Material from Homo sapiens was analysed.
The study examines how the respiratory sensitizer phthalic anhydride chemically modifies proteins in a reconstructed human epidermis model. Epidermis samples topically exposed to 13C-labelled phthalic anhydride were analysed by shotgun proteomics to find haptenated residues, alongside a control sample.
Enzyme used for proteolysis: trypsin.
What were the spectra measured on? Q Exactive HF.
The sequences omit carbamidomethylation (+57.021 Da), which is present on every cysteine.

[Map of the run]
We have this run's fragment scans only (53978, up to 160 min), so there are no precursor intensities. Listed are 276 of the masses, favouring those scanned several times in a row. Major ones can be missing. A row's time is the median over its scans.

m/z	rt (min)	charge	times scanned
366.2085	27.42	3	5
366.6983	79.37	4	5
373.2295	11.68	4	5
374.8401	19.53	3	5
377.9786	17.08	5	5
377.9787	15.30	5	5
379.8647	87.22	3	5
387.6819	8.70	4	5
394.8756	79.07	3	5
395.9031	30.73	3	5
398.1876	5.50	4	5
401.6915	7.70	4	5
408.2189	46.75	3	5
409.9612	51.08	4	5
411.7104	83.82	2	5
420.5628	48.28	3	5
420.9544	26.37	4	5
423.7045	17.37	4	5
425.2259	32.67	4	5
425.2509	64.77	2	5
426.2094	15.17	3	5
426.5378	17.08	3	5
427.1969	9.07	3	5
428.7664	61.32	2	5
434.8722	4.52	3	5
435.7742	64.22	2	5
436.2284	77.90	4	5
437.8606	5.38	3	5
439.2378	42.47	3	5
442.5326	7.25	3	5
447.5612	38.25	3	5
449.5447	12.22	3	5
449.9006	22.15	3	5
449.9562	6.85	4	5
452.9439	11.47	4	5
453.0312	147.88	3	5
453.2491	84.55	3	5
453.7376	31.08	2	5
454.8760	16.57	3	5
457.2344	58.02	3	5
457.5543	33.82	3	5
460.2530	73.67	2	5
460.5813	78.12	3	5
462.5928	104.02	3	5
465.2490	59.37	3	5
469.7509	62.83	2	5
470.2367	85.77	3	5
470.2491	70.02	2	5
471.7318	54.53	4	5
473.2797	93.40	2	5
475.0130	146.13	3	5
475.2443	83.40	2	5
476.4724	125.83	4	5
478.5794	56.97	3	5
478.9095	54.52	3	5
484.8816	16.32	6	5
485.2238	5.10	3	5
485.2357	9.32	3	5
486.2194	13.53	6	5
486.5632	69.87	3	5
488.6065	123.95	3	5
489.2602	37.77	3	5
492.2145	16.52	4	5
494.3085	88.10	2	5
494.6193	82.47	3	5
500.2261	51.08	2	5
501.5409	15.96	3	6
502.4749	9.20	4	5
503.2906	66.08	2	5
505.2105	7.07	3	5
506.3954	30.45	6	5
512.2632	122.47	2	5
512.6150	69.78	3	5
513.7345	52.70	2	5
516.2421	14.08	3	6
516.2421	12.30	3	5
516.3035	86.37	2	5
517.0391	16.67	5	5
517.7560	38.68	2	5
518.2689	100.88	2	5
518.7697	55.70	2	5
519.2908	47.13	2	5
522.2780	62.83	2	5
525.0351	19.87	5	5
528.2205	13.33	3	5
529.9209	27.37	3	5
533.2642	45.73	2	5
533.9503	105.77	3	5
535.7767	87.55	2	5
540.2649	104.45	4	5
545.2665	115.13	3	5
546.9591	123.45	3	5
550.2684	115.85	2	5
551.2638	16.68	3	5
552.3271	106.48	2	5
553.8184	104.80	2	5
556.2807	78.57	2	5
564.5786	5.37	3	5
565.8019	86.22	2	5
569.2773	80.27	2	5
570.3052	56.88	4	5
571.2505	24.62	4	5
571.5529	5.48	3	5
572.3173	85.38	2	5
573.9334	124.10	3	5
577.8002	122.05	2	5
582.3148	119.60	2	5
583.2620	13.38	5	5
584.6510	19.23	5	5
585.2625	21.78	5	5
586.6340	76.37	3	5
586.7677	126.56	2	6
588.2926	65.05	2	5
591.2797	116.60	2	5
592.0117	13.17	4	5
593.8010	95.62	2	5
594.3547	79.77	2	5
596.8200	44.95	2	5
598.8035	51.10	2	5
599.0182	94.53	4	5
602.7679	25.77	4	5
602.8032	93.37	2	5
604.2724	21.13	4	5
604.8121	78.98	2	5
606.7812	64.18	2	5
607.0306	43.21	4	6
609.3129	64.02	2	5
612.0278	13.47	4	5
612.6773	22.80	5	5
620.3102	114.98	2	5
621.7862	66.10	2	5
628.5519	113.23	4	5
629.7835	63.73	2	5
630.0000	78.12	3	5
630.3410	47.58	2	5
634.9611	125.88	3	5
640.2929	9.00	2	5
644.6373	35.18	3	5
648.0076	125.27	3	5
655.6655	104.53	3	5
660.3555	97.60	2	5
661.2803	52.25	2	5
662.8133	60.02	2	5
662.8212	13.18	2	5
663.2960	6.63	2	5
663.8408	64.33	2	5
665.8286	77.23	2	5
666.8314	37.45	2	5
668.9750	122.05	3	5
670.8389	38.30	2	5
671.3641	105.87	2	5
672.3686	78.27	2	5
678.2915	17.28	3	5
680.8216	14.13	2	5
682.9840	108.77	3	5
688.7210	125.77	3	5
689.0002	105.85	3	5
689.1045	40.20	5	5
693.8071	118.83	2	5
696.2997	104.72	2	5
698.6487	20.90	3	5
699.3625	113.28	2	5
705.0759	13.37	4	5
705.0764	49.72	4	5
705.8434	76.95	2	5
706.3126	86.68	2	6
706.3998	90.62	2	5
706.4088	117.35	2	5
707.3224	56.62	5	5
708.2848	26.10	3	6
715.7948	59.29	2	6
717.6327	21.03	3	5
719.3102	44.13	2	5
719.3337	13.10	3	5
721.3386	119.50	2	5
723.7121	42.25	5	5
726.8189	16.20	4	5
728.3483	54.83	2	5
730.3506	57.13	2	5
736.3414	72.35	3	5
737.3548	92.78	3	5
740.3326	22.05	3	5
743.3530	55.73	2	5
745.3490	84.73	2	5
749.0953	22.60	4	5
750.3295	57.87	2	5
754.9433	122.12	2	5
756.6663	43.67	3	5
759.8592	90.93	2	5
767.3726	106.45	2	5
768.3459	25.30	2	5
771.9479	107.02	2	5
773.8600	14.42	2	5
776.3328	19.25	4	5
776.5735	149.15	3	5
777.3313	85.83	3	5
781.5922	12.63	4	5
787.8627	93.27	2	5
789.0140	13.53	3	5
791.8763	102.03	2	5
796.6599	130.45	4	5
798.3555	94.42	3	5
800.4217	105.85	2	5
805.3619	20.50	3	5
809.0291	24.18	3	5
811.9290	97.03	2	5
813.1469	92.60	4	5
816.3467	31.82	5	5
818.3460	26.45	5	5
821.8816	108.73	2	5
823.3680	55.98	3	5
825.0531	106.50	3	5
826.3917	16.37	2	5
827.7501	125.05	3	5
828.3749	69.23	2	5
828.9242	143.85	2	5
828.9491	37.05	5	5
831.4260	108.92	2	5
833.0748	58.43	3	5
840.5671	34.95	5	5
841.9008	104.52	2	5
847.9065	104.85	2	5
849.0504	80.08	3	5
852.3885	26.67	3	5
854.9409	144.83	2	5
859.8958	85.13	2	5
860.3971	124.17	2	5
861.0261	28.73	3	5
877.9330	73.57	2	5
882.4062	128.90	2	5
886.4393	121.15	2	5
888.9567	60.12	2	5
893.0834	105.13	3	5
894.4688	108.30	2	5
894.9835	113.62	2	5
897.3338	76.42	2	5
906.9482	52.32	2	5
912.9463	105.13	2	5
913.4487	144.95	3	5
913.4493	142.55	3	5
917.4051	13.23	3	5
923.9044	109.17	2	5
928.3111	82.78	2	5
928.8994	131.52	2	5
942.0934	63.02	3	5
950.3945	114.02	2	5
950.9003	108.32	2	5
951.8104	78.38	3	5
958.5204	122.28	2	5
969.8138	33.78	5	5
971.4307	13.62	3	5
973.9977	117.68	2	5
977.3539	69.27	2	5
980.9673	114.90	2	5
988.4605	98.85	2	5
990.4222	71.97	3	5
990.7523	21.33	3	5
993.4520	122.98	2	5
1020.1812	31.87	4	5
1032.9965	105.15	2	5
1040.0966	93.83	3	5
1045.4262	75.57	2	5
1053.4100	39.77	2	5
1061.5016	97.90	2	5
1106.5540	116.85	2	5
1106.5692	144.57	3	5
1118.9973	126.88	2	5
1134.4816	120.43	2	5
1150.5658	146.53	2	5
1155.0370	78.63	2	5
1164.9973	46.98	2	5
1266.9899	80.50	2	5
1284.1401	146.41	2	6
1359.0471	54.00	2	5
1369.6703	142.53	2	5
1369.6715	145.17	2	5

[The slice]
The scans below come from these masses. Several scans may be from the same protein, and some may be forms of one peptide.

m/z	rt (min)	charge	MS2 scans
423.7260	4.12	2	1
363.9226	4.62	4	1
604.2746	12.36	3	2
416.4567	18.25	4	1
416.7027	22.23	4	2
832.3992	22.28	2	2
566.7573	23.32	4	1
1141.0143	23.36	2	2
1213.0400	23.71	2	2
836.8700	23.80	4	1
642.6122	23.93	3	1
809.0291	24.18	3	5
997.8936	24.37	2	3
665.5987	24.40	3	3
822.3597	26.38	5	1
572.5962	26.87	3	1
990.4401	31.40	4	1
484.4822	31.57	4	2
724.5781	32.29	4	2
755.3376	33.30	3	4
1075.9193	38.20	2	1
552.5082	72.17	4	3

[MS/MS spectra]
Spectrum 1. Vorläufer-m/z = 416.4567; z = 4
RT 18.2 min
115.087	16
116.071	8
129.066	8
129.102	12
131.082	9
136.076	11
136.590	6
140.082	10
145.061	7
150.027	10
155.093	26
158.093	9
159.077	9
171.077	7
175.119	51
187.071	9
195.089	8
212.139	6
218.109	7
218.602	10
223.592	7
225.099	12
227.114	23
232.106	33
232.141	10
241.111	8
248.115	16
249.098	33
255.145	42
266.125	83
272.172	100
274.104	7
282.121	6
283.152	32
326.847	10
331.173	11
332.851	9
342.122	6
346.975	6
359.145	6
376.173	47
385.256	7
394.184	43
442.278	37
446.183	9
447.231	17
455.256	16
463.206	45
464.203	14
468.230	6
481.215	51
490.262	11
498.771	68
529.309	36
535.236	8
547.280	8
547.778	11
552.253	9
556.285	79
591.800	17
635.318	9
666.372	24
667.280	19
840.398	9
Ions assigned: 272.172 -> y2 | 266.125 -> b2 | 556.285 -> y10^2+ | 498.771 -> y9^2+ | 175.119 -> y1 | 481.215 -> b4 | 376.173 -> b3-H2O | 463.206 -> b4-H2O | 394.184 -> b3 | 255.145 -> y2-NH3 | 442.278 -> y4 | 529.309 -> y5 | 249.098 -> b2-NH3 | 232.106 -> b4-H2O^2+ | 666.372 -> y6 | 667.280 -> b6 | 591.800 -> y11^2+ | 248.115 -> b2-H2O | 455.256 -> y8^2+ | 225.099 -> internal-HS | 490.262 -> y9-NH3^2+ | 547.778 -> y10-H2O^2+ 13C | 331.173 -> internal-SSR | 332.851 -> y9^3+ | 158.093 -> y1-NH3 | 187.071 -> internal-AD | 635.318 -> y12^2+ | 159.077 -> internal-SA | 552.253 -> b5 | 131.082 -> internal-SA-CO | 547.280 -> y10-H2O^2+ | 241.111 -> b4^2+ | 274.104 -> internal-SAD | 385.256 -> y3 | 145.061 -> internal-SG | 468.230 -> internal-SSRH | 282.121 -> internal-HSG | 136.590 -> y2^2+
Proposed peptide: HQQSADSSRHSGIPR 99%

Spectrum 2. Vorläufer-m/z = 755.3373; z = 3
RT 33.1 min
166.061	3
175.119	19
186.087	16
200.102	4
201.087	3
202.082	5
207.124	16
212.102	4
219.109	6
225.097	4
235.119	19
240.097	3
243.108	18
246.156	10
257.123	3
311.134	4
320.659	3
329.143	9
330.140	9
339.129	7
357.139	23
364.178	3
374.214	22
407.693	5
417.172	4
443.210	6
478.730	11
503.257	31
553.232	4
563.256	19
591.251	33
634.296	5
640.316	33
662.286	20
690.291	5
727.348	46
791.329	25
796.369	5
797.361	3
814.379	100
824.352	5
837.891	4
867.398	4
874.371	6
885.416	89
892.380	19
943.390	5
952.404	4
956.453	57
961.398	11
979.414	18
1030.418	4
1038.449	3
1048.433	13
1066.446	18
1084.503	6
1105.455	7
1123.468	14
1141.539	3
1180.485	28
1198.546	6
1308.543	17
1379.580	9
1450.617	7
Ions assigned: 814.379 -> y7 | 885.416 -> y8 | 956.453 -> y9 | 727.348 -> y6 | 640.316 -> y5 | 591.251 -> b6 | 503.257 -> y4 | 1180.485 -> b13 | 791.329 -> b8 | 357.139 -> b4 | 374.214 -> y3 | 662.286 -> b7 | 892.380 -> b9 | 175.119 -> y1 | 235.119 -> internal-PH | 563.256 -> a6 | 243.108 -> internal-GGQ | 979.414 -> b10 | 1066.446 -> b11 | 1308.543 -> b14 | 207.124 -> internal-PH-CO | 186.087 -> internal-GQ | 1123.468 -> b12 | 1048.433 -> b11-H2O | 478.730 -> y9^2+ | 961.398 -> b10-H2O | 246.156 -> y2 | 330.140 -> internal-SGGQ | 329.143 -> a4 | 1379.580 -> b15 | 1105.455 -> b12-H2O | 339.129 -> b4-H2O | 1450.617 -> b16 | 1198.546 -> y12 | 874.371 -> b9-H2O | 443.210 -> y8^2+ | 1084.503 -> y10 | 634.296 -> y13-H2O^2+ | 202.082 -> internal-SGG | 690.291 -> b15^2+ | 407.693 -> y7^2+ | 796.369 -> y7-H2O | 200.102 -> internal-QA | 553.232 -> b12-H2O^2+ | 867.398 -> y8-H2O | 225.097 -> internal-SH | 1141.539 -> y11 | 364.178 -> y6^2+ | 320.659 -> y5^2+ | 201.087 -> internal-AE | 257.123 -> internal-GQA | 1038.449 -> a11
Proposed peptide: [Gln->pyro-Glu]-QSGTPHAETSSGGQAASSHEQAR 99%

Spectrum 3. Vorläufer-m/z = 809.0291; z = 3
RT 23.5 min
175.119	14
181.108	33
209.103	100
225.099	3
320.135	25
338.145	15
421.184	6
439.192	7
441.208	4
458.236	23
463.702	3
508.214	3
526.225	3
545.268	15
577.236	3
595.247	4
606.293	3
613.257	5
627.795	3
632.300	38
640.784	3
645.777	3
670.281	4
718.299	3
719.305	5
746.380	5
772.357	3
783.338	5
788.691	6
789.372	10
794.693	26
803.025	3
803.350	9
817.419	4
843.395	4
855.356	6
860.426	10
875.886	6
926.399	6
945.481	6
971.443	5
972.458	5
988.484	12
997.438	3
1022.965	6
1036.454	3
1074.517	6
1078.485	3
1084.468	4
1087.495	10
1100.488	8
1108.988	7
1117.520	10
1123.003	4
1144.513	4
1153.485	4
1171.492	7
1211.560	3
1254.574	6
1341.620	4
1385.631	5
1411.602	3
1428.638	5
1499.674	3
Ions assigned: 209.103 -> b2 | 632.300 -> y6 | 181.108 -> a2 | 320.135 -> b3-H2O | 458.236 -> y4 | 338.145 -> b3 | 545.268 -> y5 | 175.119 -> y1 | 988.484 -> y9 | 1117.520 -> y10 | 860.426 -> y8 | 789.372 -> y7 | 803.350 -> precursor-NH3^3+ | 1100.488 -> y10-NH3 | 439.192 -> b4 | 1108.988 -> y22^2+ | 1171.492 -> b13 | 855.356 -> b9 | 421.184 -> b4-H2O | 926.399 -> b10 | 1254.574 -> y11 | 1428.638 -> y13 | 971.443 -> y9-NH3 | 719.305 -> b15^2+ | 613.257 -> b6 | 783.338 -> b16^2+ | 1144.513 -> y23^2+ | 1084.468 -> b12 | 595.247 -> b6-H2O | 670.281 -> b7 | 843.395 -> y8-NH3 | 441.208 -> y4-NH3 | 1341.620 -> y12 | 1153.485 -> b13-H2O | 526.225 -> b5 | 997.438 -> b11 | 463.702 -> b10^2+ | 645.777 -> b14-H2O^2+ | 508.214 -> b5-H2O | 1499.674 -> y14 | 1411.602 -> y13-NH3 | 803.025 -> precursor-H2O^3+ | 225.099 -> internal-SH | 627.795 -> y11^2+ | 577.236 -> b13-H2O^2+ | 772.357 -> y7-NH3
Proposed peptide: HAETSSGGQAASSHEQAR[Deamidated]SSPGER 90%

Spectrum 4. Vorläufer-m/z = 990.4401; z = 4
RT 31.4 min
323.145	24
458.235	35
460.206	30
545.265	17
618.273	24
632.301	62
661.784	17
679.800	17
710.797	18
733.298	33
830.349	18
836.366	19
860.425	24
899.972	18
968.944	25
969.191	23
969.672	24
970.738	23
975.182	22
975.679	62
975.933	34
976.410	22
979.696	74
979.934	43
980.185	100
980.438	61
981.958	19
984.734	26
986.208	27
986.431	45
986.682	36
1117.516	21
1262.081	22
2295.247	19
Ions assigned: 632.301 -> y6 | 986.431 -> b20^2+ | 458.235 -> y4 | 733.298 -> b8 | 460.206 -> b5 | 618.273 -> b7 | 323.145 -> b4 | 1117.516 -> y10 | 545.265 -> y5
Proposed peptide: AGHGHSADSSRQSGTPHAETSSGGQAASSHEQ[Deamidated]ARSSPGER at M+1 25% or AGHGHSADSSRQ[Deamidated]SGTPHAETSSGGQAASSHEQARSSPGER at M+1 15% or AGHGHSADSSRQSGTPHAETSSGGQ[Deamidated]AASSHEQARSSPGER at M+1 10% or AGHGHSADSSRQSGTPHAETSSGGQAASSHEQARSSPGER at M+2 10%

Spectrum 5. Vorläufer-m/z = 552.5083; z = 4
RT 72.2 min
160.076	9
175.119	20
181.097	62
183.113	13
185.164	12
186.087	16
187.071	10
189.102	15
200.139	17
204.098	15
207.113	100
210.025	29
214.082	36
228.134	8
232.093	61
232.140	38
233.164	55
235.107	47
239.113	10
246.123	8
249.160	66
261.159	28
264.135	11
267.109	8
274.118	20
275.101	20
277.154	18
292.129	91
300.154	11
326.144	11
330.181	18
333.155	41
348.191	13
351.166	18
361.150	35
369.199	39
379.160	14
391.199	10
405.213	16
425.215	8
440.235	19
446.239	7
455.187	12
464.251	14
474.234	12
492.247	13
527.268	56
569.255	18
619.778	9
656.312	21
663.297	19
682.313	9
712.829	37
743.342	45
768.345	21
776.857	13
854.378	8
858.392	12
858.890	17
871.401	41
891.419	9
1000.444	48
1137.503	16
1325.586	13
Ions assigned: 207.113 -> internal-SF-CO | 292.129 -> internal-YQ | 249.160 -> internal-IY-CO | 232.093 -> b3 | 527.268 -> y5 | 233.164 -> internal-FI-CO | 1000.444 -> y9 | 235.107 -> internal-SF | 743.342 -> y7 | 871.401 -> y8 | 369.199 -> y3 | 232.140 -> y2 | 712.829 -> y13^2+ | 214.082 -> b3-H2O | 361.150 -> b4-H2O | 261.159 -> internal-FI | 768.345 -> y14-NH3^2+ | 656.312 -> y6 | 175.119 -> y1 | 663.297 -> y12^2+ | 440.235 -> y4 | 330.181 -> internal-SFI-H2O | 569.255 -> y10^2+ | 351.166 -> a4 | 277.154 -> internal-IY | 200.139 -> internal-QV-CO | 858.890 -> y15^2+ 13C | 1137.503 -> y10 | 405.213 -> internal-IYQ | 204.098 -> a3 | 464.251 -> a5 | 379.160 -> b4 | 348.191 -> internal-SFI | 492.247 -> b5 | 1325.586 -> y12 | 776.857 -> y14^2+ | 455.187 -> internal-STHE | 858.392 -> y15^2+ | 474.234 -> b5-H2O | 264.135 -> y5^2+ | 326.144 -> internal-STH | 391.199 -> internal-YQV | 239.113 -> internal-TH | 619.778 -> y11^2+ | 425.215 -> internal-VSTH | 854.378 -> y8-NH3 | 228.134 -> internal-QV | 267.109 -> internal-HE
Proposed peptide: SGSFIYQVSTHEQSESAHGR 50% or SGSFLYQVSTHEQSESAHGR 50%

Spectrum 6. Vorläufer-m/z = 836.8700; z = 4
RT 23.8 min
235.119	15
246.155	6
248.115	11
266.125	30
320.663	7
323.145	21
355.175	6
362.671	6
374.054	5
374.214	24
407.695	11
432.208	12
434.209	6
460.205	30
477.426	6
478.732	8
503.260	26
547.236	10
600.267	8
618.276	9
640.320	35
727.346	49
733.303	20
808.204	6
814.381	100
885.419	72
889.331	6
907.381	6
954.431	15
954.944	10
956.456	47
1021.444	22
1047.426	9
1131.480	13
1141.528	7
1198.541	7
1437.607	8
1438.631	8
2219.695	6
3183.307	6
Compared with scan 2, the neutral mass is about 1080.46 Da heavier. The peaks in common include that scan's y6, y7, y7^2+, y8, y9, y9^2+, y11 and y12. Shifted by that mass: scan 2's b4 to 1437.607 (b15 here).
Ions assigned: 814.381 -> y7 | 885.419 -> y8 | 727.346 -> y6 | 956.456 -> y9 | 640.320 -> y5 | 460.205 -> b5 | 266.125 -> b3 | 503.260 -> y4 | 374.214 -> y3 | 1021.444 -> b21-H2O^2+ | 323.145 -> b4 | 733.303 -> b8 | 954.431 -> y19^2+ | 235.119 -> internal-PH | 432.208 -> a5 | 248.115 -> b3-H2O | 407.695 -> y7^2+ | 547.236 -> b6 | 618.276 -> b7 | 1437.607 -> b15 | 478.732 -> y9^2+ | 600.267 -> b7-H2O | 320.663 -> y5^2+ | 1141.528 -> y11 | 1198.541 -> y12 | 246.155 -> y2 | 907.381 -> b10 | 355.175 -> y6-H2O^2+ | 434.209 -> y8-H2O^2+
Proposed peptide: AGHGHSADSSRQ[Deamidated]SGTPHAETSSGGQAASSHEQAR 85% or AGHGHSADSSRQSGTPHAETSSGGQAASSHEQAR at M+1 5%

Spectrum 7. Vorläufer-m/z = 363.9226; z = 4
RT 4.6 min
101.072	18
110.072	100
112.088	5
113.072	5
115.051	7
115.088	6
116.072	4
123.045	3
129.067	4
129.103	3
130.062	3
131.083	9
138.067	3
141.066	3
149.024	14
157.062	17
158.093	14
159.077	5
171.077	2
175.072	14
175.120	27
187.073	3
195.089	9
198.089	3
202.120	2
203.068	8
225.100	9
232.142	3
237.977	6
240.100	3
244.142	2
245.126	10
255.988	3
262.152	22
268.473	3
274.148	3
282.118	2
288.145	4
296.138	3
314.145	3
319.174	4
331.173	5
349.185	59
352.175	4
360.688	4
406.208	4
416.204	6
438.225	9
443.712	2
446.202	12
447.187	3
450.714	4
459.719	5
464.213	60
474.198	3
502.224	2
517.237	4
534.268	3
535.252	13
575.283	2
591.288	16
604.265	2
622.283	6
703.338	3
Ions assigned: 110.072 -> imm H | 464.213 -> y4 | 349.185 -> y3 | 175.120 -> y1 | 262.152 -> y2 | 101.072 -> imm Q | 157.062 -> internal-SS-H2O | 158.093 -> y1-NH3 | 175.072 -> internal-SS | 535.252 -> y5 | 446.202 -> y4-H2O | 245.126 -> y2-NH3 | 195.089 -> b2 | 438.225 -> b4 | 131.083 -> internal-SA-CO | 622.283 -> y6 | 416.204 -> b7^2+ | 112.088 -> imm R-NH3 | 159.077 -> internal-SA | 331.173 -> y3-H2O | 459.719 -> b8^2+ | 450.714 -> b8-H2O^2+ | 517.237 -> y5-H2O | 352.175 -> b6^2+ | 288.145 -> b5^2+ | 141.066 -> internal-SA-H2O | 187.073 -> internal-AD | 703.338 -> b6 | 447.187 -> y4-NH3 | 282.118 -> b3 | 604.265 -> y6-H2O | 244.142 -> y2-H2O | 575.283 -> b5
Proposed peptide: HGSRHQQSADSSR 99%
Probably mixed in: SDASHGQSGSR, charge 3, m/z 363.49; its peaks: 203.068 -> b2 | 319.174 -> y3 | 406.208 -> y4 | 534.268 -> y5 | 591.288 -> y6

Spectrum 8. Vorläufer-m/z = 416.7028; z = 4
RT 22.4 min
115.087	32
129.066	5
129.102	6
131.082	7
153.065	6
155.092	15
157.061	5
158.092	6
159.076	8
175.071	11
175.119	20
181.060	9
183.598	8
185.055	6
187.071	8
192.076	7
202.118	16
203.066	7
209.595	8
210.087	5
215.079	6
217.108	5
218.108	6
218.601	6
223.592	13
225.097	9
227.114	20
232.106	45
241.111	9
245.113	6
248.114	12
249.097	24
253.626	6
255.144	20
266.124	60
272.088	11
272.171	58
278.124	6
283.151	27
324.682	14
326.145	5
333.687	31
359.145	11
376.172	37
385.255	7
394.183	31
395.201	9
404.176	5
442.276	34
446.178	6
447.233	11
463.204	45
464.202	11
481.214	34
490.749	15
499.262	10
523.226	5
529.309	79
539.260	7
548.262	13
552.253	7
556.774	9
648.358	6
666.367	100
Against scan 1, the neutral mass is about 0.98 Da heavier. The peaks in common include scan 1's b4^2+, b5, y1, y2, y3, y4, y5 and y6. Shifted by that mass, divided by the ion's charge: scan 1's y9^2+ to 499.262, y10^2+ to 556.774.
Ions assigned: 666.367 -> y6 | 529.309 -> y5 | 266.124 -> b2 | 272.171 -> y2 | 232.106 -> b4-H2O^2+ | 463.204 -> b4-H2O | 376.172 -> b3-H2O | 481.214 -> b4 | 442.276 -> y4 | 394.183 -> b3 | 333.687 -> y6^2+ | 249.097 -> b2-NH3 | 255.144 -> y2-NH3 | 175.119 -> y1 | 490.749 -> y9-NH3^2+ | 324.682 -> y6-H2O^2+ | 548.262 -> y10-NH3^2+ | 248.114 -> b2-H2O | 175.071 -> internal-SS | 447.233 -> y8-NH3^2+ | 499.262 -> y9^2+ | 225.097 -> internal-HS | 556.774 -> y10^2+ | 241.111 -> b4^2+ | 395.201 -> y11^3+ | 159.076 -> internal-SA | 187.071 -> internal-AD | 552.253 -> b5 | 385.255 -> y3 | 203.066 -> internal-DS | 131.082 -> internal-SA-CO | 648.358 -> y6-H2O | 158.092 -> y1-NH3 | 185.055 -> internal-DS-H2O | 157.061 -> internal-SS-H2O
Proposed peptide: HQQSADSSR[Deamidated]HSGIPR 90%

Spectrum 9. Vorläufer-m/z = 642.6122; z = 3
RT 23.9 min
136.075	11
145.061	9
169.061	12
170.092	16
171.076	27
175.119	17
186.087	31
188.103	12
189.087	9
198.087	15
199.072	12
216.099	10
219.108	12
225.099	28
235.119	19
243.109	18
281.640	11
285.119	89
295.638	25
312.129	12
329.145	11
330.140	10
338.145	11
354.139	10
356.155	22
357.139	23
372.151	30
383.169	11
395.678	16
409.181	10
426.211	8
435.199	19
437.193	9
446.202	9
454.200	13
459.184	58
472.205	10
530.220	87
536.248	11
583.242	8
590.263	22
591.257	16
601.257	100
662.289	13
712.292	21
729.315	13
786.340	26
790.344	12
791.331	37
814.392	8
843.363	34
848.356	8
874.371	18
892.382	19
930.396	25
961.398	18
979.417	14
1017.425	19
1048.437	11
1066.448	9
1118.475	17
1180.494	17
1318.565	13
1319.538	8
Ions assigned: 601.257 -> y6 | 285.119 -> y2 | 530.220 -> y5 | 459.184 -> y4 | 791.331 -> b8-NH3 | 843.363 -> y9 | 186.087 -> internal-GQ | 372.151 -> y3 | 225.099 -> internal-SH | 171.076 -> internal-TS-H2O | 786.340 -> y8 | 930.396 -> y10 | 295.638 -> b6-H2O^2+ | 357.139 -> b4-NH3 | 356.155 -> b4-H2O | 590.263 -> b6-H2O | 712.292 -> y7-NH3 | 892.382 -> b9-NH3 | 435.199 -> internal-PHAE | 1017.425 -> y11 | 235.119 -> internal-PH | 243.109 -> internal-GGQ | 1118.475 -> y12 | 1180.494 -> b13-NH3 | 591.257 -> b6-NH3 | 395.678 -> b8-H2O^2+ | 198.087 -> b2-H2O | 979.417 -> b10-NH3 | 454.200 -> b5-NH3 | 729.315 -> y7 | 662.289 -> b7-NH3 | 1318.565 -> y14 | 199.072 -> b2-NH3 | 188.103 -> a2 | 790.344 -> b8-H2O | 312.129 -> internal-SSH | 338.145 -> internal-HAE | 383.169 -> internal-ASSH | 536.248 -> internal-PHAET | 330.140 -> internal-SGGQ | 354.139 -> y3-H2O | 216.099 -> b2 | 446.202 -> b9-H2O^2+ | 145.061 -> internal-SG | 1066.448 -> b11-NH3 | 189.087 -> internal-TS | 583.242 -> y6-H2O
Proposed peptide: QSGTPHAETSSGGQAASSHE 99%

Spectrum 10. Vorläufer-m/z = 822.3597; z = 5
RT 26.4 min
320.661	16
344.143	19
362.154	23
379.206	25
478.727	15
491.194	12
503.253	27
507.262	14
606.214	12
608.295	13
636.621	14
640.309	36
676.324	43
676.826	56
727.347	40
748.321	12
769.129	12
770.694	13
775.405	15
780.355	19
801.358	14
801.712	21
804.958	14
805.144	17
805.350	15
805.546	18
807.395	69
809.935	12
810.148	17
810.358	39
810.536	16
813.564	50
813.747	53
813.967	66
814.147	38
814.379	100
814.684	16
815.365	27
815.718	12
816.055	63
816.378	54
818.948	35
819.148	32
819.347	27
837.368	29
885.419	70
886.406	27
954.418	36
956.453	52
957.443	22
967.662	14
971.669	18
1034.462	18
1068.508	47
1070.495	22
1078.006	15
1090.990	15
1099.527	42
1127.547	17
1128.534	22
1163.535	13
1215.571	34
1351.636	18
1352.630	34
Ions assigned: 814.379 -> y7 | 885.419 -> y8 | 956.453 -> y9 | 727.347 -> y6 | 954.418 -> y19^2+ | 640.309 -> y5 | 837.368 -> y17^2+ | 503.253 -> y4 | 815.365 -> b7-H2O | 362.154 -> b3 | 344.143 -> b3-H2O | 320.661 -> y5^2+ | 478.727 -> y9^2+ | 636.621 -> y19^3+ | 491.194 -> b4 | 606.214 -> b5
Proposed peptide: SHHEDRAGHGHSADSSRQSGTPHAETSSGGQAASSHEQAR at M+3 50% or SHHEDRAGHGHSADSSRQ[Deamidated]SGTPHAETSSGGQAASSHEQAR at M+2 35%

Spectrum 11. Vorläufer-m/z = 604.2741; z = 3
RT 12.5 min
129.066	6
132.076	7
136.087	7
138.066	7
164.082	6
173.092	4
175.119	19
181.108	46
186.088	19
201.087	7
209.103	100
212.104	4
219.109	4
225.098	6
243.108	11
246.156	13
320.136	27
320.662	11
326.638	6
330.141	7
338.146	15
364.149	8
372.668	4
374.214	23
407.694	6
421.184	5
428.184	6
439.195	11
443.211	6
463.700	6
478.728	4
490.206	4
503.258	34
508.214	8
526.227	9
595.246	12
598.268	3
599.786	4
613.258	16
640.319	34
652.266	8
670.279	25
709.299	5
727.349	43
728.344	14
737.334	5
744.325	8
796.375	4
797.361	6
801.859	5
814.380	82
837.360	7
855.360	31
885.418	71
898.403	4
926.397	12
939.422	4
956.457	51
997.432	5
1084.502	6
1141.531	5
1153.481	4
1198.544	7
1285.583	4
Relative to scan 2, the neutral mass is about 453.19 Da lighter. Recurring here: scan 2's y6, y7, y7^2+, y8, y8^2+, y9, y9^2+ and y11. Shifted by that mass: scan 2's b7 to 209.103 (b2 here), b8 to 338.146 (b3 here), b9 to 439.195 (b4 here), b10 to 526.227 (b5 here), b11 to 613.258 (b6 here).
Ions assigned: 209.103 -> b2 | 814.380 -> y7 | 885.418 -> y8 | 956.457 -> y9 | 181.108 -> a2 | 727.349 -> y6 | 640.319 -> y5 | 503.258 -> y4 | 855.360 -> b9 | 320.136 -> b3-H2O | 670.279 -> b7 | 374.214 -> y3 | 186.088 -> internal-GQ | 175.119 -> y1 | 613.258 -> b6 | 338.146 -> b3 | 246.156 -> y2 | 595.246 -> b6-H2O | 926.397 -> b10 | 320.662 -> y5^2+ | 439.195 -> b4 | 243.108 -> internal-GGQ | 526.227 -> b5 | 508.214 -> b5-H2O | 652.266 -> b7-H2O | 201.087 -> internal-AE | 330.141 -> internal-SGGQ | 407.694 -> y7^2+ | 463.700 -> b10^2+ | 443.211 -> y8^2+ | 326.638 -> b7-H2O^2+ | 428.184 -> b9^2+ | 797.361 -> y7-NH3 | 225.098 -> internal-SH | 801.859 -> y16^2+ | 421.184 -> b4-H2O | 997.432 -> b11 | 1141.531 -> y11 | 737.334 -> y15^2+ | 1285.583 -> y13 | 796.375 -> y7-H2O | 173.092 -> internal-AE-CO | 478.728 -> y9^2+ | 599.786 -> y12^2+ | 939.422 -> y9-NH3 | 898.403 -> a10 | 1153.481 -> b13-H2O | 598.268 -> precursor-H2O^3+
Proposed peptide: HAETSSGGQAASSHEQAR 99%

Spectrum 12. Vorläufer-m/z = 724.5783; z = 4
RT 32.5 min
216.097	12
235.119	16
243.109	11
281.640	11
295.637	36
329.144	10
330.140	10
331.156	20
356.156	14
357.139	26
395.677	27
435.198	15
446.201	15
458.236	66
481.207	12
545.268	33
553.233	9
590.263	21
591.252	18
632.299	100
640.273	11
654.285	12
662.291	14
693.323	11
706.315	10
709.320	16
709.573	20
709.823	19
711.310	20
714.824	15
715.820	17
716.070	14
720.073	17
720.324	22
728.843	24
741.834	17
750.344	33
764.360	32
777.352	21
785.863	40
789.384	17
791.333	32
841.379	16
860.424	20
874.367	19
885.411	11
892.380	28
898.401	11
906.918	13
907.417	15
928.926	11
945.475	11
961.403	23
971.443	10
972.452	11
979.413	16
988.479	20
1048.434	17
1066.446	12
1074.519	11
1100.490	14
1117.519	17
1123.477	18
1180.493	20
Ions assigned: 632.299 -> y6 | 458.236 -> y4 | 785.863 -> y15^2+ | 295.637 -> b6-H2O^2+ | 545.268 -> y5 | 750.344 -> y14^2+ | 791.333 -> b8-NH3 | 892.380 -> b9-NH3 | 395.677 -> b8-H2O^2+ | 357.139 -> b4-NH3 | 720.324 -> precursor-NH3^4+ | 590.263 -> b6-H2O | 777.352 -> y15-NH3^2+ | 1180.493 -> b13-NH3 | 988.479 -> y9 | 860.424 -> y8 | 331.156 -> b7-H2O^2+ | 591.252 -> b6-NH3 | 1117.519 -> y10 | 720.073 -> precursor-H2O^4+ | 741.834 -> y14-NH3^2+ | 789.384 -> y7 | 235.119 -> internal-PH | 841.379 -> y25^3+ | 979.413 -> b10-NH3 | 435.198 -> internal-PHAE | 907.417 -> y18^2+ 13C | 714.824 -> y13^2+ | 446.201 -> b9-H2O^2+ | 356.156 -> b4-H2O | 662.291 -> b7-NH3 | 1100.490 -> y10-NH3 | 906.918 -> y18^2+ | 216.097 -> b2 | 654.285 -> b14-H2O^2+ | 1066.446 -> b11-NH3 | 898.401 -> y18-NH3^2+ | 243.109 -> internal-GGQ | 706.315 -> y13-NH3^2+ | 330.140 -> internal-SGGQ | 329.144 -> internal-EQA
Proposed peptide: QSGTPHAETSSGGQAASSHEQAR[Deamidated]SSPGER 40%

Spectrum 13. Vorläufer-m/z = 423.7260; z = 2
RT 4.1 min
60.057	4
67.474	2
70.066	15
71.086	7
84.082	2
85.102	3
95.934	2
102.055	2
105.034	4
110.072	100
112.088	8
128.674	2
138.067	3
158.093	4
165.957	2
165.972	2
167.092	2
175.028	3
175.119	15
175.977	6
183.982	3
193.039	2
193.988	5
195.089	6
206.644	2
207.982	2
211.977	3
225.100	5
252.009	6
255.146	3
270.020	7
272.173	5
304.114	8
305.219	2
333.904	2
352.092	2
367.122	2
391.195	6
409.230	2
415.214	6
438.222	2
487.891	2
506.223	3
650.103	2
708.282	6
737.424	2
Ions assigned: 110.072 -> imm H | 175.119 -> y1 | 70.066 -> imm P | 112.088 -> imm R-NH3 | 195.089 -> b2 | 415.214 -> precursor-NH3^2+ | 272.173 -> y2 | 158.093 -> y1-NH3 | 255.146 -> y2-NH3 | 167.092 -> a2 | 438.222 -> b4 | 409.230 -> y3
Proposed peptide: HGSRHPR 98%

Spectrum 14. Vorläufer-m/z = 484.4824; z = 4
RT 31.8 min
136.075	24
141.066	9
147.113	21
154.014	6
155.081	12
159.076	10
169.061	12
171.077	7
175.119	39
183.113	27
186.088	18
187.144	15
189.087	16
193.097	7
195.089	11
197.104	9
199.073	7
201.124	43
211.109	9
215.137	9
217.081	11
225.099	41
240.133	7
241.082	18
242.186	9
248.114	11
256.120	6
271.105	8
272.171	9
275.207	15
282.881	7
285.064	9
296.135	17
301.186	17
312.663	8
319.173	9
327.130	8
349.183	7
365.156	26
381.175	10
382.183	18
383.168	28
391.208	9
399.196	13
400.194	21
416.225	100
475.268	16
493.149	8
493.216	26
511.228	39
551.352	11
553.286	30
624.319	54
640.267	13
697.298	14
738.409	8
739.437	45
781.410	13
Ions assigned: 416.225 -> y4 | 624.319 -> y6 | 225.099 -> b2 | 511.228 -> b5 | 175.119 -> y1 | 553.286 -> y5 | 383.168 -> b4 | 365.156 -> b4-H2O | 493.216 -> b5-H2O | 296.135 -> b3 | 189.087 -> internal-DT-CO | 187.144 -> internal-TI-CO | 697.298 -> b7 | 399.196 -> y4-NH3 | 640.267 -> b6 | 155.081 -> internal-PG | 217.081 -> internal-DT | 159.076 -> internal-SA | 215.137 -> internal-TI | 141.066 -> internal-SA-H2O | 319.173 -> y3 | 197.104 -> a2 | 312.663 -> y6^2+ | 199.073 -> internal-DT-H2O | 256.120 -> b5^2+
Proposed peptide: HSASQEGQ[Deamidated]DTIRAHPGSR 70% or HSASQEGQDTIRAHPGSR at M+1 20%

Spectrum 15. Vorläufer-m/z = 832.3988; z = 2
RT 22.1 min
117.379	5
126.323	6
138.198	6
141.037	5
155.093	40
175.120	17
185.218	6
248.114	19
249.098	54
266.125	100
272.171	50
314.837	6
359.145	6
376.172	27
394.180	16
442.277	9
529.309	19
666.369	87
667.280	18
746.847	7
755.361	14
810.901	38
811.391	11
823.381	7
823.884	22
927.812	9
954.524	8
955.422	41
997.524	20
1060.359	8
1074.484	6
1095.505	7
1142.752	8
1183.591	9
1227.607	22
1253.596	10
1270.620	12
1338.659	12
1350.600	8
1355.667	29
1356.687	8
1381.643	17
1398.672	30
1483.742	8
The same neutral mass as scan 8, in a different charge state and at about the same time. Shared peaks include scan 8's b2, b3, y1, y2, y4, y5 and y6.
Ions assigned: 266.125 -> b2 | 666.369 -> y6 | 249.098 -> b2-NH3 | 272.171 -> y2 | 1398.672 -> y13 | 376.172 -> b3-H2O | 823.884 -> precursor-NH3^2+ | 997.524 -> y9 | 248.114 -> b2-H2O | 529.309 -> y5 | 667.280 -> b6 | 1381.643 -> y13-NH3 | 175.120 -> y1 | 394.180 -> b3 | 755.361 -> y14-NH3^2+ | 1270.620 -> y12 | 1253.596 -> y12-NH3 | 442.277 -> y4 | 1183.591 -> y11 | 823.381 -> precursor-H2O^2+ | 1095.505 -> y10-NH3
Proposed peptide: HQQSADSSR[Deamidated]HSGIPR 90%

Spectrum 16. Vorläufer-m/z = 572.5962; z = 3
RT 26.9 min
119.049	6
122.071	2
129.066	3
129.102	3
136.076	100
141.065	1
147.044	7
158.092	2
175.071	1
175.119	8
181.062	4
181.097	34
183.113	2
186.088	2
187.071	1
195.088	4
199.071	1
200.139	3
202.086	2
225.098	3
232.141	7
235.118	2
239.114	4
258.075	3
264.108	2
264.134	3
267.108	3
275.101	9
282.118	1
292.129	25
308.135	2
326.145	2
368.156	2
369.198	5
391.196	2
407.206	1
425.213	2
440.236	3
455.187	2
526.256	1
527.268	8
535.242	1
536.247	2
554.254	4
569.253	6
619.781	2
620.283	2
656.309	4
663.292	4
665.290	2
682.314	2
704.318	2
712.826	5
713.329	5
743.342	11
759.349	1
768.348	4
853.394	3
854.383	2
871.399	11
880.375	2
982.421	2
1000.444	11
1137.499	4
Ions assigned: 136.076 -> imm Y | 292.129 -> b2 | 871.399 -> y8 | 743.342 -> y7 | 1000.444 -> y9 | 275.101 -> b2-NH3 | 527.268 -> y5 | 175.119 -> y1 | 232.141 -> y2 | 569.253 -> y10^2+ | 713.329 -> y13^2+ 13C | 369.198 -> y3 | 712.826 -> y13^2+ | 663.292 -> y12^2+ | 195.088 -> internal-HG | 656.309 -> y6 | 239.114 -> internal-TH | 1137.499 -> y10 | 768.348 -> y14-NH3^2+ | 267.108 -> internal-HE | 440.236 -> y4 | 853.394 -> y8-H2O | 264.134 -> y5^2+ | 455.187 -> internal-STHE | 425.213 -> internal-VSTH | 308.135 -> internal-STH-H2O | 665.290 -> b12-H2O^2+ | 704.318 -> y13-NH3^2+ | 391.196 -> b3 | 158.092 -> y1-NH3 | 982.421 -> y9-H2O | 854.383 -> y8-NH3 | 620.283 -> y11^2+ 13C | 619.781 -> y11^2+ | 326.145 -> internal-STH | 368.156 -> internal-THE
Proposed peptide: YQVSTHEQSESAHGR 99%

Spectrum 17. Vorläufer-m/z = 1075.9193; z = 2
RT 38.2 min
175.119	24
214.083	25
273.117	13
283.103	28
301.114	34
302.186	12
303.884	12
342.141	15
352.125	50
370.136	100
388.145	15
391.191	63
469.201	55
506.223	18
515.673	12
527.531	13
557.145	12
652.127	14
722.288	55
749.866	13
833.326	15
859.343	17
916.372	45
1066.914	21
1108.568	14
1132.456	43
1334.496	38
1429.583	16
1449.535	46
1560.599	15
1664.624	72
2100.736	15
Ions assigned: 370.136 -> b4-H2O | 1664.624 -> y15 | 391.191 -> y3 | 469.201 -> b5-H2O | 722.288 -> y6 | 1449.535 -> y13 | 916.372 -> y8 | 1132.456 -> y10 | 1334.496 -> y12 | 301.114 -> b3 | 283.103 -> b3-H2O | 214.083 -> b2 | 175.119 -> y1 | 1066.914 -> precursor-H2O^2+ | 506.223 -> y4 | 859.343 -> y7 | 388.145 -> b4 | 1560.599 -> y14-NH3 | 273.117 -> a3
Proposed peptide: [Formyl]-QGSSVSQDSDSEGHSEDSER 90%

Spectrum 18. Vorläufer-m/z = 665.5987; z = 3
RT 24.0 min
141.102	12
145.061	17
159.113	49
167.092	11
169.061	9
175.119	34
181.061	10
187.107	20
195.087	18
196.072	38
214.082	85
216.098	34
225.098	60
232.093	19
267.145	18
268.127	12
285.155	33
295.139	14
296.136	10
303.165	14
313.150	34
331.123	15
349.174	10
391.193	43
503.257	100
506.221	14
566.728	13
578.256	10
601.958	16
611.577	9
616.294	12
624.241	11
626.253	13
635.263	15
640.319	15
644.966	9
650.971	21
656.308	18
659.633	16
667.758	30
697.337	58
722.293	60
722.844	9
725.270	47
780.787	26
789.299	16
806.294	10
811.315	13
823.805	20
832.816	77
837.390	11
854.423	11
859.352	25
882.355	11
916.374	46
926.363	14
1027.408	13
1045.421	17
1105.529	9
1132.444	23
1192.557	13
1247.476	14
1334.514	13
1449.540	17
Compared with scan 17, this peptide measures about 156.05 Da lighter. Shared peaks include scan 17's y3, y4, y6, y7, y8, y10, y12 and y13. Shifted by that mass: that scan's b3 to 145.061 (b2 here), b4 to 232.093 (b3 here).
Ions assigned: 214.082 -> b3-H2O | 832.816 -> y15^2+ | 722.293 -> y6 | 225.098 -> internal-HS | 159.113 -> internal-SV-CO | 725.270 -> y13^2+ | 916.374 -> y8 | 391.193 -> y3 | 216.098 -> internal-SQ | 313.150 -> b4-H2O | 175.119 -> y1 | 667.758 -> y12^2+ | 780.787 -> y14-NH3^2+ | 859.352 -> y7 | 1132.444 -> y10 | 823.805 -> y15-H2O^2+ | 187.107 -> internal-SV | 232.093 -> b3 | 195.087 -> internal-GH | 1449.540 -> y13 | 145.061 -> b2 | 1045.421 -> y9 | 789.299 -> y14^2+ | 331.123 -> internal-SQD | 635.263 -> y5 | 506.221 -> y4 | 1247.476 -> y11 | 566.728 -> y10^2+ | 1334.514 -> y12 | 1027.408 -> y9-H2O | 624.241 -> y11^2+ | 167.092 -> internal-GH-CO | 882.355 -> y16^2+
Proposed peptide: GSSVSQDSDSEGHSEDSER 99%

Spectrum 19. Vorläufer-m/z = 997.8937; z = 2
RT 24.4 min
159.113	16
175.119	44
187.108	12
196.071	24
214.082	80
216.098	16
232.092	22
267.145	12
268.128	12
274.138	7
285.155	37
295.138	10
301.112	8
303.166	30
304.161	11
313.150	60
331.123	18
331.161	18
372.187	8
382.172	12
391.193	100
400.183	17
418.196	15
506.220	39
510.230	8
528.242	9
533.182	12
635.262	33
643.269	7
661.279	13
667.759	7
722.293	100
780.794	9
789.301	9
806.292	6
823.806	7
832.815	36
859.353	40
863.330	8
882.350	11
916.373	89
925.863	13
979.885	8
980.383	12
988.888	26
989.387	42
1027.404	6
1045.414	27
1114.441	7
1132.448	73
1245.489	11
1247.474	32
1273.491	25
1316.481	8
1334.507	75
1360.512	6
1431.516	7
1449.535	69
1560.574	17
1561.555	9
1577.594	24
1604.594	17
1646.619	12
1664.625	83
Same neutral mass as scan 18, in a different charge state and at about the same time. Shared peaks include that scan's y10, y11, y12, y12^2+, y13, y14^2+, y15^2+ and y16^2+.
Ions assigned: 722.293 -> y6 | 391.193 -> y3 | 916.373 -> y8 | 1664.625 -> y15 | 214.082 -> b3-H2O | 1334.507 -> y12 | 1132.448 -> y10 | 1449.535 -> y13 | 313.150 -> b4-H2O | 175.119 -> y1 | 989.387 -> precursor-NH3^2+ | 859.353 -> y7 | 506.220 -> y4 | 832.815 -> y15^2+ | 635.262 -> y5 | 1247.474 -> y11 | 303.166 -> a4 | 1045.414 -> y9 | 988.888 -> precursor-H2O^2+ | 1273.491 -> b13 | 1577.594 -> y14 | 232.092 -> b3 | 331.161 -> b4 | 331.123 -> internal-SQD | 400.183 -> b5-H2O | 1604.594 -> b16 | 1560.574 -> y14-NH3 | 216.098 -> internal-SQ | 159.113 -> internal-SV-CO | 418.196 -> b5 | 661.279 -> b7 | 925.863 -> y17^2+ | 1646.619 -> y15-H2O | 187.108 -> internal-SV | 304.161 -> y2 | 1245.489 -> a13 | 882.350 -> y16^2+ | 789.301 -> y14^2+ | 528.242 -> b6-H2O | 780.794 -> y14-NH3^2+ | 863.330 -> b9 | 823.806 -> y15-H2O^2+ | 667.759 -> y12^2+ | 274.138 -> internal-SSV | 1114.441 -> y10-H2O | 1431.516 -> y13-H2O | 643.269 -> b7-H2O | 1027.404 -> y9-H2O | 1360.512 -> b14
Proposed peptide: GSSVSQDSDSEGHSEDSER 99%

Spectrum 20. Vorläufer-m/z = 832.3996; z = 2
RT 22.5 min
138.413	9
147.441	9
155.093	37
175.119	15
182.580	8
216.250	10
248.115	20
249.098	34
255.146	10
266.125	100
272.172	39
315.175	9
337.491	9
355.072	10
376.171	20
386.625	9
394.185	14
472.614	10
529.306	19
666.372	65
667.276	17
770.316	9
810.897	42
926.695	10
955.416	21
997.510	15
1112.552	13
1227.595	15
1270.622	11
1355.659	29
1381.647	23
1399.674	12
Same precursor as scan 15 and at about the same time. Shared peaks include scan 15's b3, b6, y1, y2, y5, y6, y9 and y12.
Ions assigned: 266.125 -> b2 | 666.372 -> y6 | 272.172 -> y2 | 249.098 -> b2-NH3 | 1381.647 -> y13-NH3 | 376.171 -> b3-H2O | 248.115 -> b2-H2O | 529.306 -> y5 | 667.276 -> b6 | 997.510 -> y9 | 175.119 -> y1 | 394.185 -> b3 | 1112.552 -> y10 | 1270.622 -> y12 | 255.146 -> y2-NH3
Proposed peptide: HQQSADSSR[Deamidated]HSGIPR 90%

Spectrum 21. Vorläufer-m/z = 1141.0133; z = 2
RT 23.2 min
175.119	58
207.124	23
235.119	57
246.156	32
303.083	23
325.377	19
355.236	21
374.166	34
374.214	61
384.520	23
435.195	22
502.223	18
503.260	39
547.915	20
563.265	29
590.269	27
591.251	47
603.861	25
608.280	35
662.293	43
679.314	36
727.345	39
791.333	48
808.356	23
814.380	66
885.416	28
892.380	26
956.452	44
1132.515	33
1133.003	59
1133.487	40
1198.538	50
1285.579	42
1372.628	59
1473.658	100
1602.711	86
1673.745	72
Against scan 2, this peptide measures about 17.02 Da heavier. Shared peaks include that scan's y1, y2, y3, y4, y6, y7, y8 and y9. Shifted by that mass: scan 2's b4 to 374.166, b6 to 608.280, b7 to 679.314, b8 to 808.356.
Ions assigned: 1473.658 -> y15 | 1602.711 -> y16 | 1673.745 -> y17 | 814.380 -> y7 | 374.214 -> y3 | 1372.628 -> y14 | 175.119 -> y1 | 235.119 -> internal-PH | 791.333 -> b8-NH3 | 591.251 -> b6-NH3 | 956.452 -> y9 | 662.293 -> b7-NH3 | 1285.579 -> y13 | 727.345 -> y6 | 503.260 -> y4 | 679.314 -> b7 | 608.280 -> b6 | 374.166 -> b4 | 246.156 -> y2 | 885.416 -> y8 | 590.269 -> b6-H2O | 892.380 -> b9-NH3 | 207.124 -> internal-PH-CO | 808.356 -> b8 | 435.195 -> internal-PHAE
Proposed peptide: QSGTPHAETSSGGQAASSHEQAR 99%

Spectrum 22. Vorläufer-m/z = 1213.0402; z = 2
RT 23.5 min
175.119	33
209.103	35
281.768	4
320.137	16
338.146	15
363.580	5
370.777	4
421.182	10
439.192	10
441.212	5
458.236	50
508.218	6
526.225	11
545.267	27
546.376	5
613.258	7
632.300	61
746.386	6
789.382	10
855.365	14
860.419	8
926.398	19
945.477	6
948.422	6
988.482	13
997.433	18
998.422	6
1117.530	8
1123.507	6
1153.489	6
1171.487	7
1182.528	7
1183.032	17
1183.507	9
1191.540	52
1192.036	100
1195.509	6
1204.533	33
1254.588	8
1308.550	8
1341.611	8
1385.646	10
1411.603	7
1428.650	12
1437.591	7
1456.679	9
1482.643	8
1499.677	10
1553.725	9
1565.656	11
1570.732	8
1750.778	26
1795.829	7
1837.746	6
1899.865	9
The same neutral mass as scan 3, in a different charge state and at about the same time. The peaks in common include scan 3's y7, y8, y9, y10, y11, y12, y13 and y14.
Ions assigned: 632.300 -> y6 | 458.236 -> y4 | 209.103 -> b2 | 1204.533 -> precursor-NH3^2+ | 175.119 -> y1 | 545.267 -> y5 | 926.398 -> b10 | 997.433 -> b11 | 320.137 -> b3-H2O | 338.146 -> b3 | 855.365 -> b9 | 988.482 -> y9 | 1428.650 -> y13 | 526.225 -> b5 | 1565.656 -> b16 | 1499.677 -> y14 | 439.192 -> b4 | 789.382 -> y7 | 421.182 -> b4-H2O | 1899.865 -> y19 | 1482.643 -> y14-NH3 | 1117.530 -> y10 | 1254.588 -> y11 | 1341.611 -> y12 | 1570.732 -> y15 | 860.419 -> y8 | 1308.550 -> b14 | 1437.591 -> b15 | 1411.603 -> y13-NH3 | 613.258 -> b6 | 1171.487 -> b13 | 508.218 -> b5-H2O | 1153.489 -> b13-H2O | 441.212 -> y4-NH3
Proposed peptide: HAETSSGGQAASSHEQAR[Deamidated]SSPGER 90%

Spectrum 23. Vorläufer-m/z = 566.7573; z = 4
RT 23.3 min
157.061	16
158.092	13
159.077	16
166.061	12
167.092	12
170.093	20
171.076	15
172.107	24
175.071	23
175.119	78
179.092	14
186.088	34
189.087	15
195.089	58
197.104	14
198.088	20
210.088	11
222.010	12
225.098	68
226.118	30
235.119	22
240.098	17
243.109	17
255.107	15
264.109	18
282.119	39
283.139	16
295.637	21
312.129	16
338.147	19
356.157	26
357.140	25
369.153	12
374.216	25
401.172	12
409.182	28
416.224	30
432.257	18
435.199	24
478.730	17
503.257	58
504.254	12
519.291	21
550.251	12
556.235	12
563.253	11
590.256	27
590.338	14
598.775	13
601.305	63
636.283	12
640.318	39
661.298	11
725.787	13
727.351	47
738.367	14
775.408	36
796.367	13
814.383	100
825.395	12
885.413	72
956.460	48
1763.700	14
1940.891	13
Same neutral mass as scan 2, at another charge, but 10 min earlier. The peaks in common include scan 2's y3, y4, y5, y6, y7, y8, y9 and y9^2+.
Ions assigned: 814.383 -> y7 | 175.119 -> y1 | 885.413 -> y8 | 503.257 -> y4 | 956.460 -> y9 | 727.351 -> y6 | 640.318 -> y5 | 357.140 -> b4 | 374.216 -> y3 | 435.199 -> internal-PHAE | 338.147 -> internal-HAE | 478.730 -> y9^2+ | 243.109 -> internal-GGQ | 312.129 -> internal-SSH | 171.076 -> a2 | 158.092 -> y1-NH3 | 796.367 -> y7-H2O
Proposed peptide: [Gln->pyro-Glu]-QSGTPHAETSSGGQAASSHEQAR 90%

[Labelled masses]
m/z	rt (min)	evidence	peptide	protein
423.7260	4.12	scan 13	HGSRHPR	FLG
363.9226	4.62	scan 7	HGSRHQQSADSSR	FLG
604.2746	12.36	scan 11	HAETSSGGQAASSHEQAR	FLG
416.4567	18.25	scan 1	HQQSADSSRHSGIPR	FLG
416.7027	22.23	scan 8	HQQSADSSR[Deamidated]HSGIPR	FLG
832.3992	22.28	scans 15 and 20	HQQSADSSR[Deamidated]HSGIPR	FLG
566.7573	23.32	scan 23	[Gln->pyro-Glu]-QSGTPHAETSSGGQAASSHEQAR	FLG
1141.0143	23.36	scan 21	QSGTPHAETSSGGQAASSHEQAR	FLG
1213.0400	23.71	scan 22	HAETSSGGQAASSHEQAR[Deamidated]SSPGER	FLG
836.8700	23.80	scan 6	AGHGHSADSSRQ[Deamidated]SGTPHAETSSGGQAASSHEQAR	FLG
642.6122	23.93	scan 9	QSGTPHAETSSGGQAASSHE	FLG
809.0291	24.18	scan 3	HAETSSGGQAASSHEQAR[Deamidated]SSPGER	FLG
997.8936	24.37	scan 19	GSSVSQDSDSEGHSEDSER	FLG
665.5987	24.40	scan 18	GSSVSQDSDSEGHSEDSER	FLG
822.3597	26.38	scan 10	SHHEDRAGHGHSADSSRQSGTPHAETSSGGQAASSHEQAR at M+3 (uncertain)	FLG
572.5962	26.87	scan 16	YQVSTHEQSESAHGR	FLG
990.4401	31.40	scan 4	AGHGHSADSSRQSGTPHAETSSGGQAASSHEQ[Deamidated]ARSSPGER at M+1 (only a guess)	FLG, if the peptide is right
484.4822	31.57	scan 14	HSASQEGQ[Deamidated]DTIRAHPGSR (uncertain)	FLG
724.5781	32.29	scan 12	QSGTPHAETSSGGQAASSHEQAR[Deamidated]SSPGER (only a guess)	FLG, if the peptide is right
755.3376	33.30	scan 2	[Gln->pyro-Glu]-QSGTPHAETSSGGQAASSHEQAR	FLG
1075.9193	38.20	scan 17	[Formyl]-QGSSVSQDSDSEGHSEDSER	FLG
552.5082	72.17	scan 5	SGSFIYQVSTHEQSESAHGR (I or L uncertain)	FLG

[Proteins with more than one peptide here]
- Scans 1, 2, 3, 5, 6, 7, 8, 9, 10, 11, 13, 14, 15, 16, 17, 18, 19, 20, 21, 22 and 23: 14 peptides of Filaggrin (FLG, P20930). These scans cover residues 942-961, 980-1051, 1114-1133 and 1155-1172 of its 4061 residues. Scans 4 and 12 may belong here too.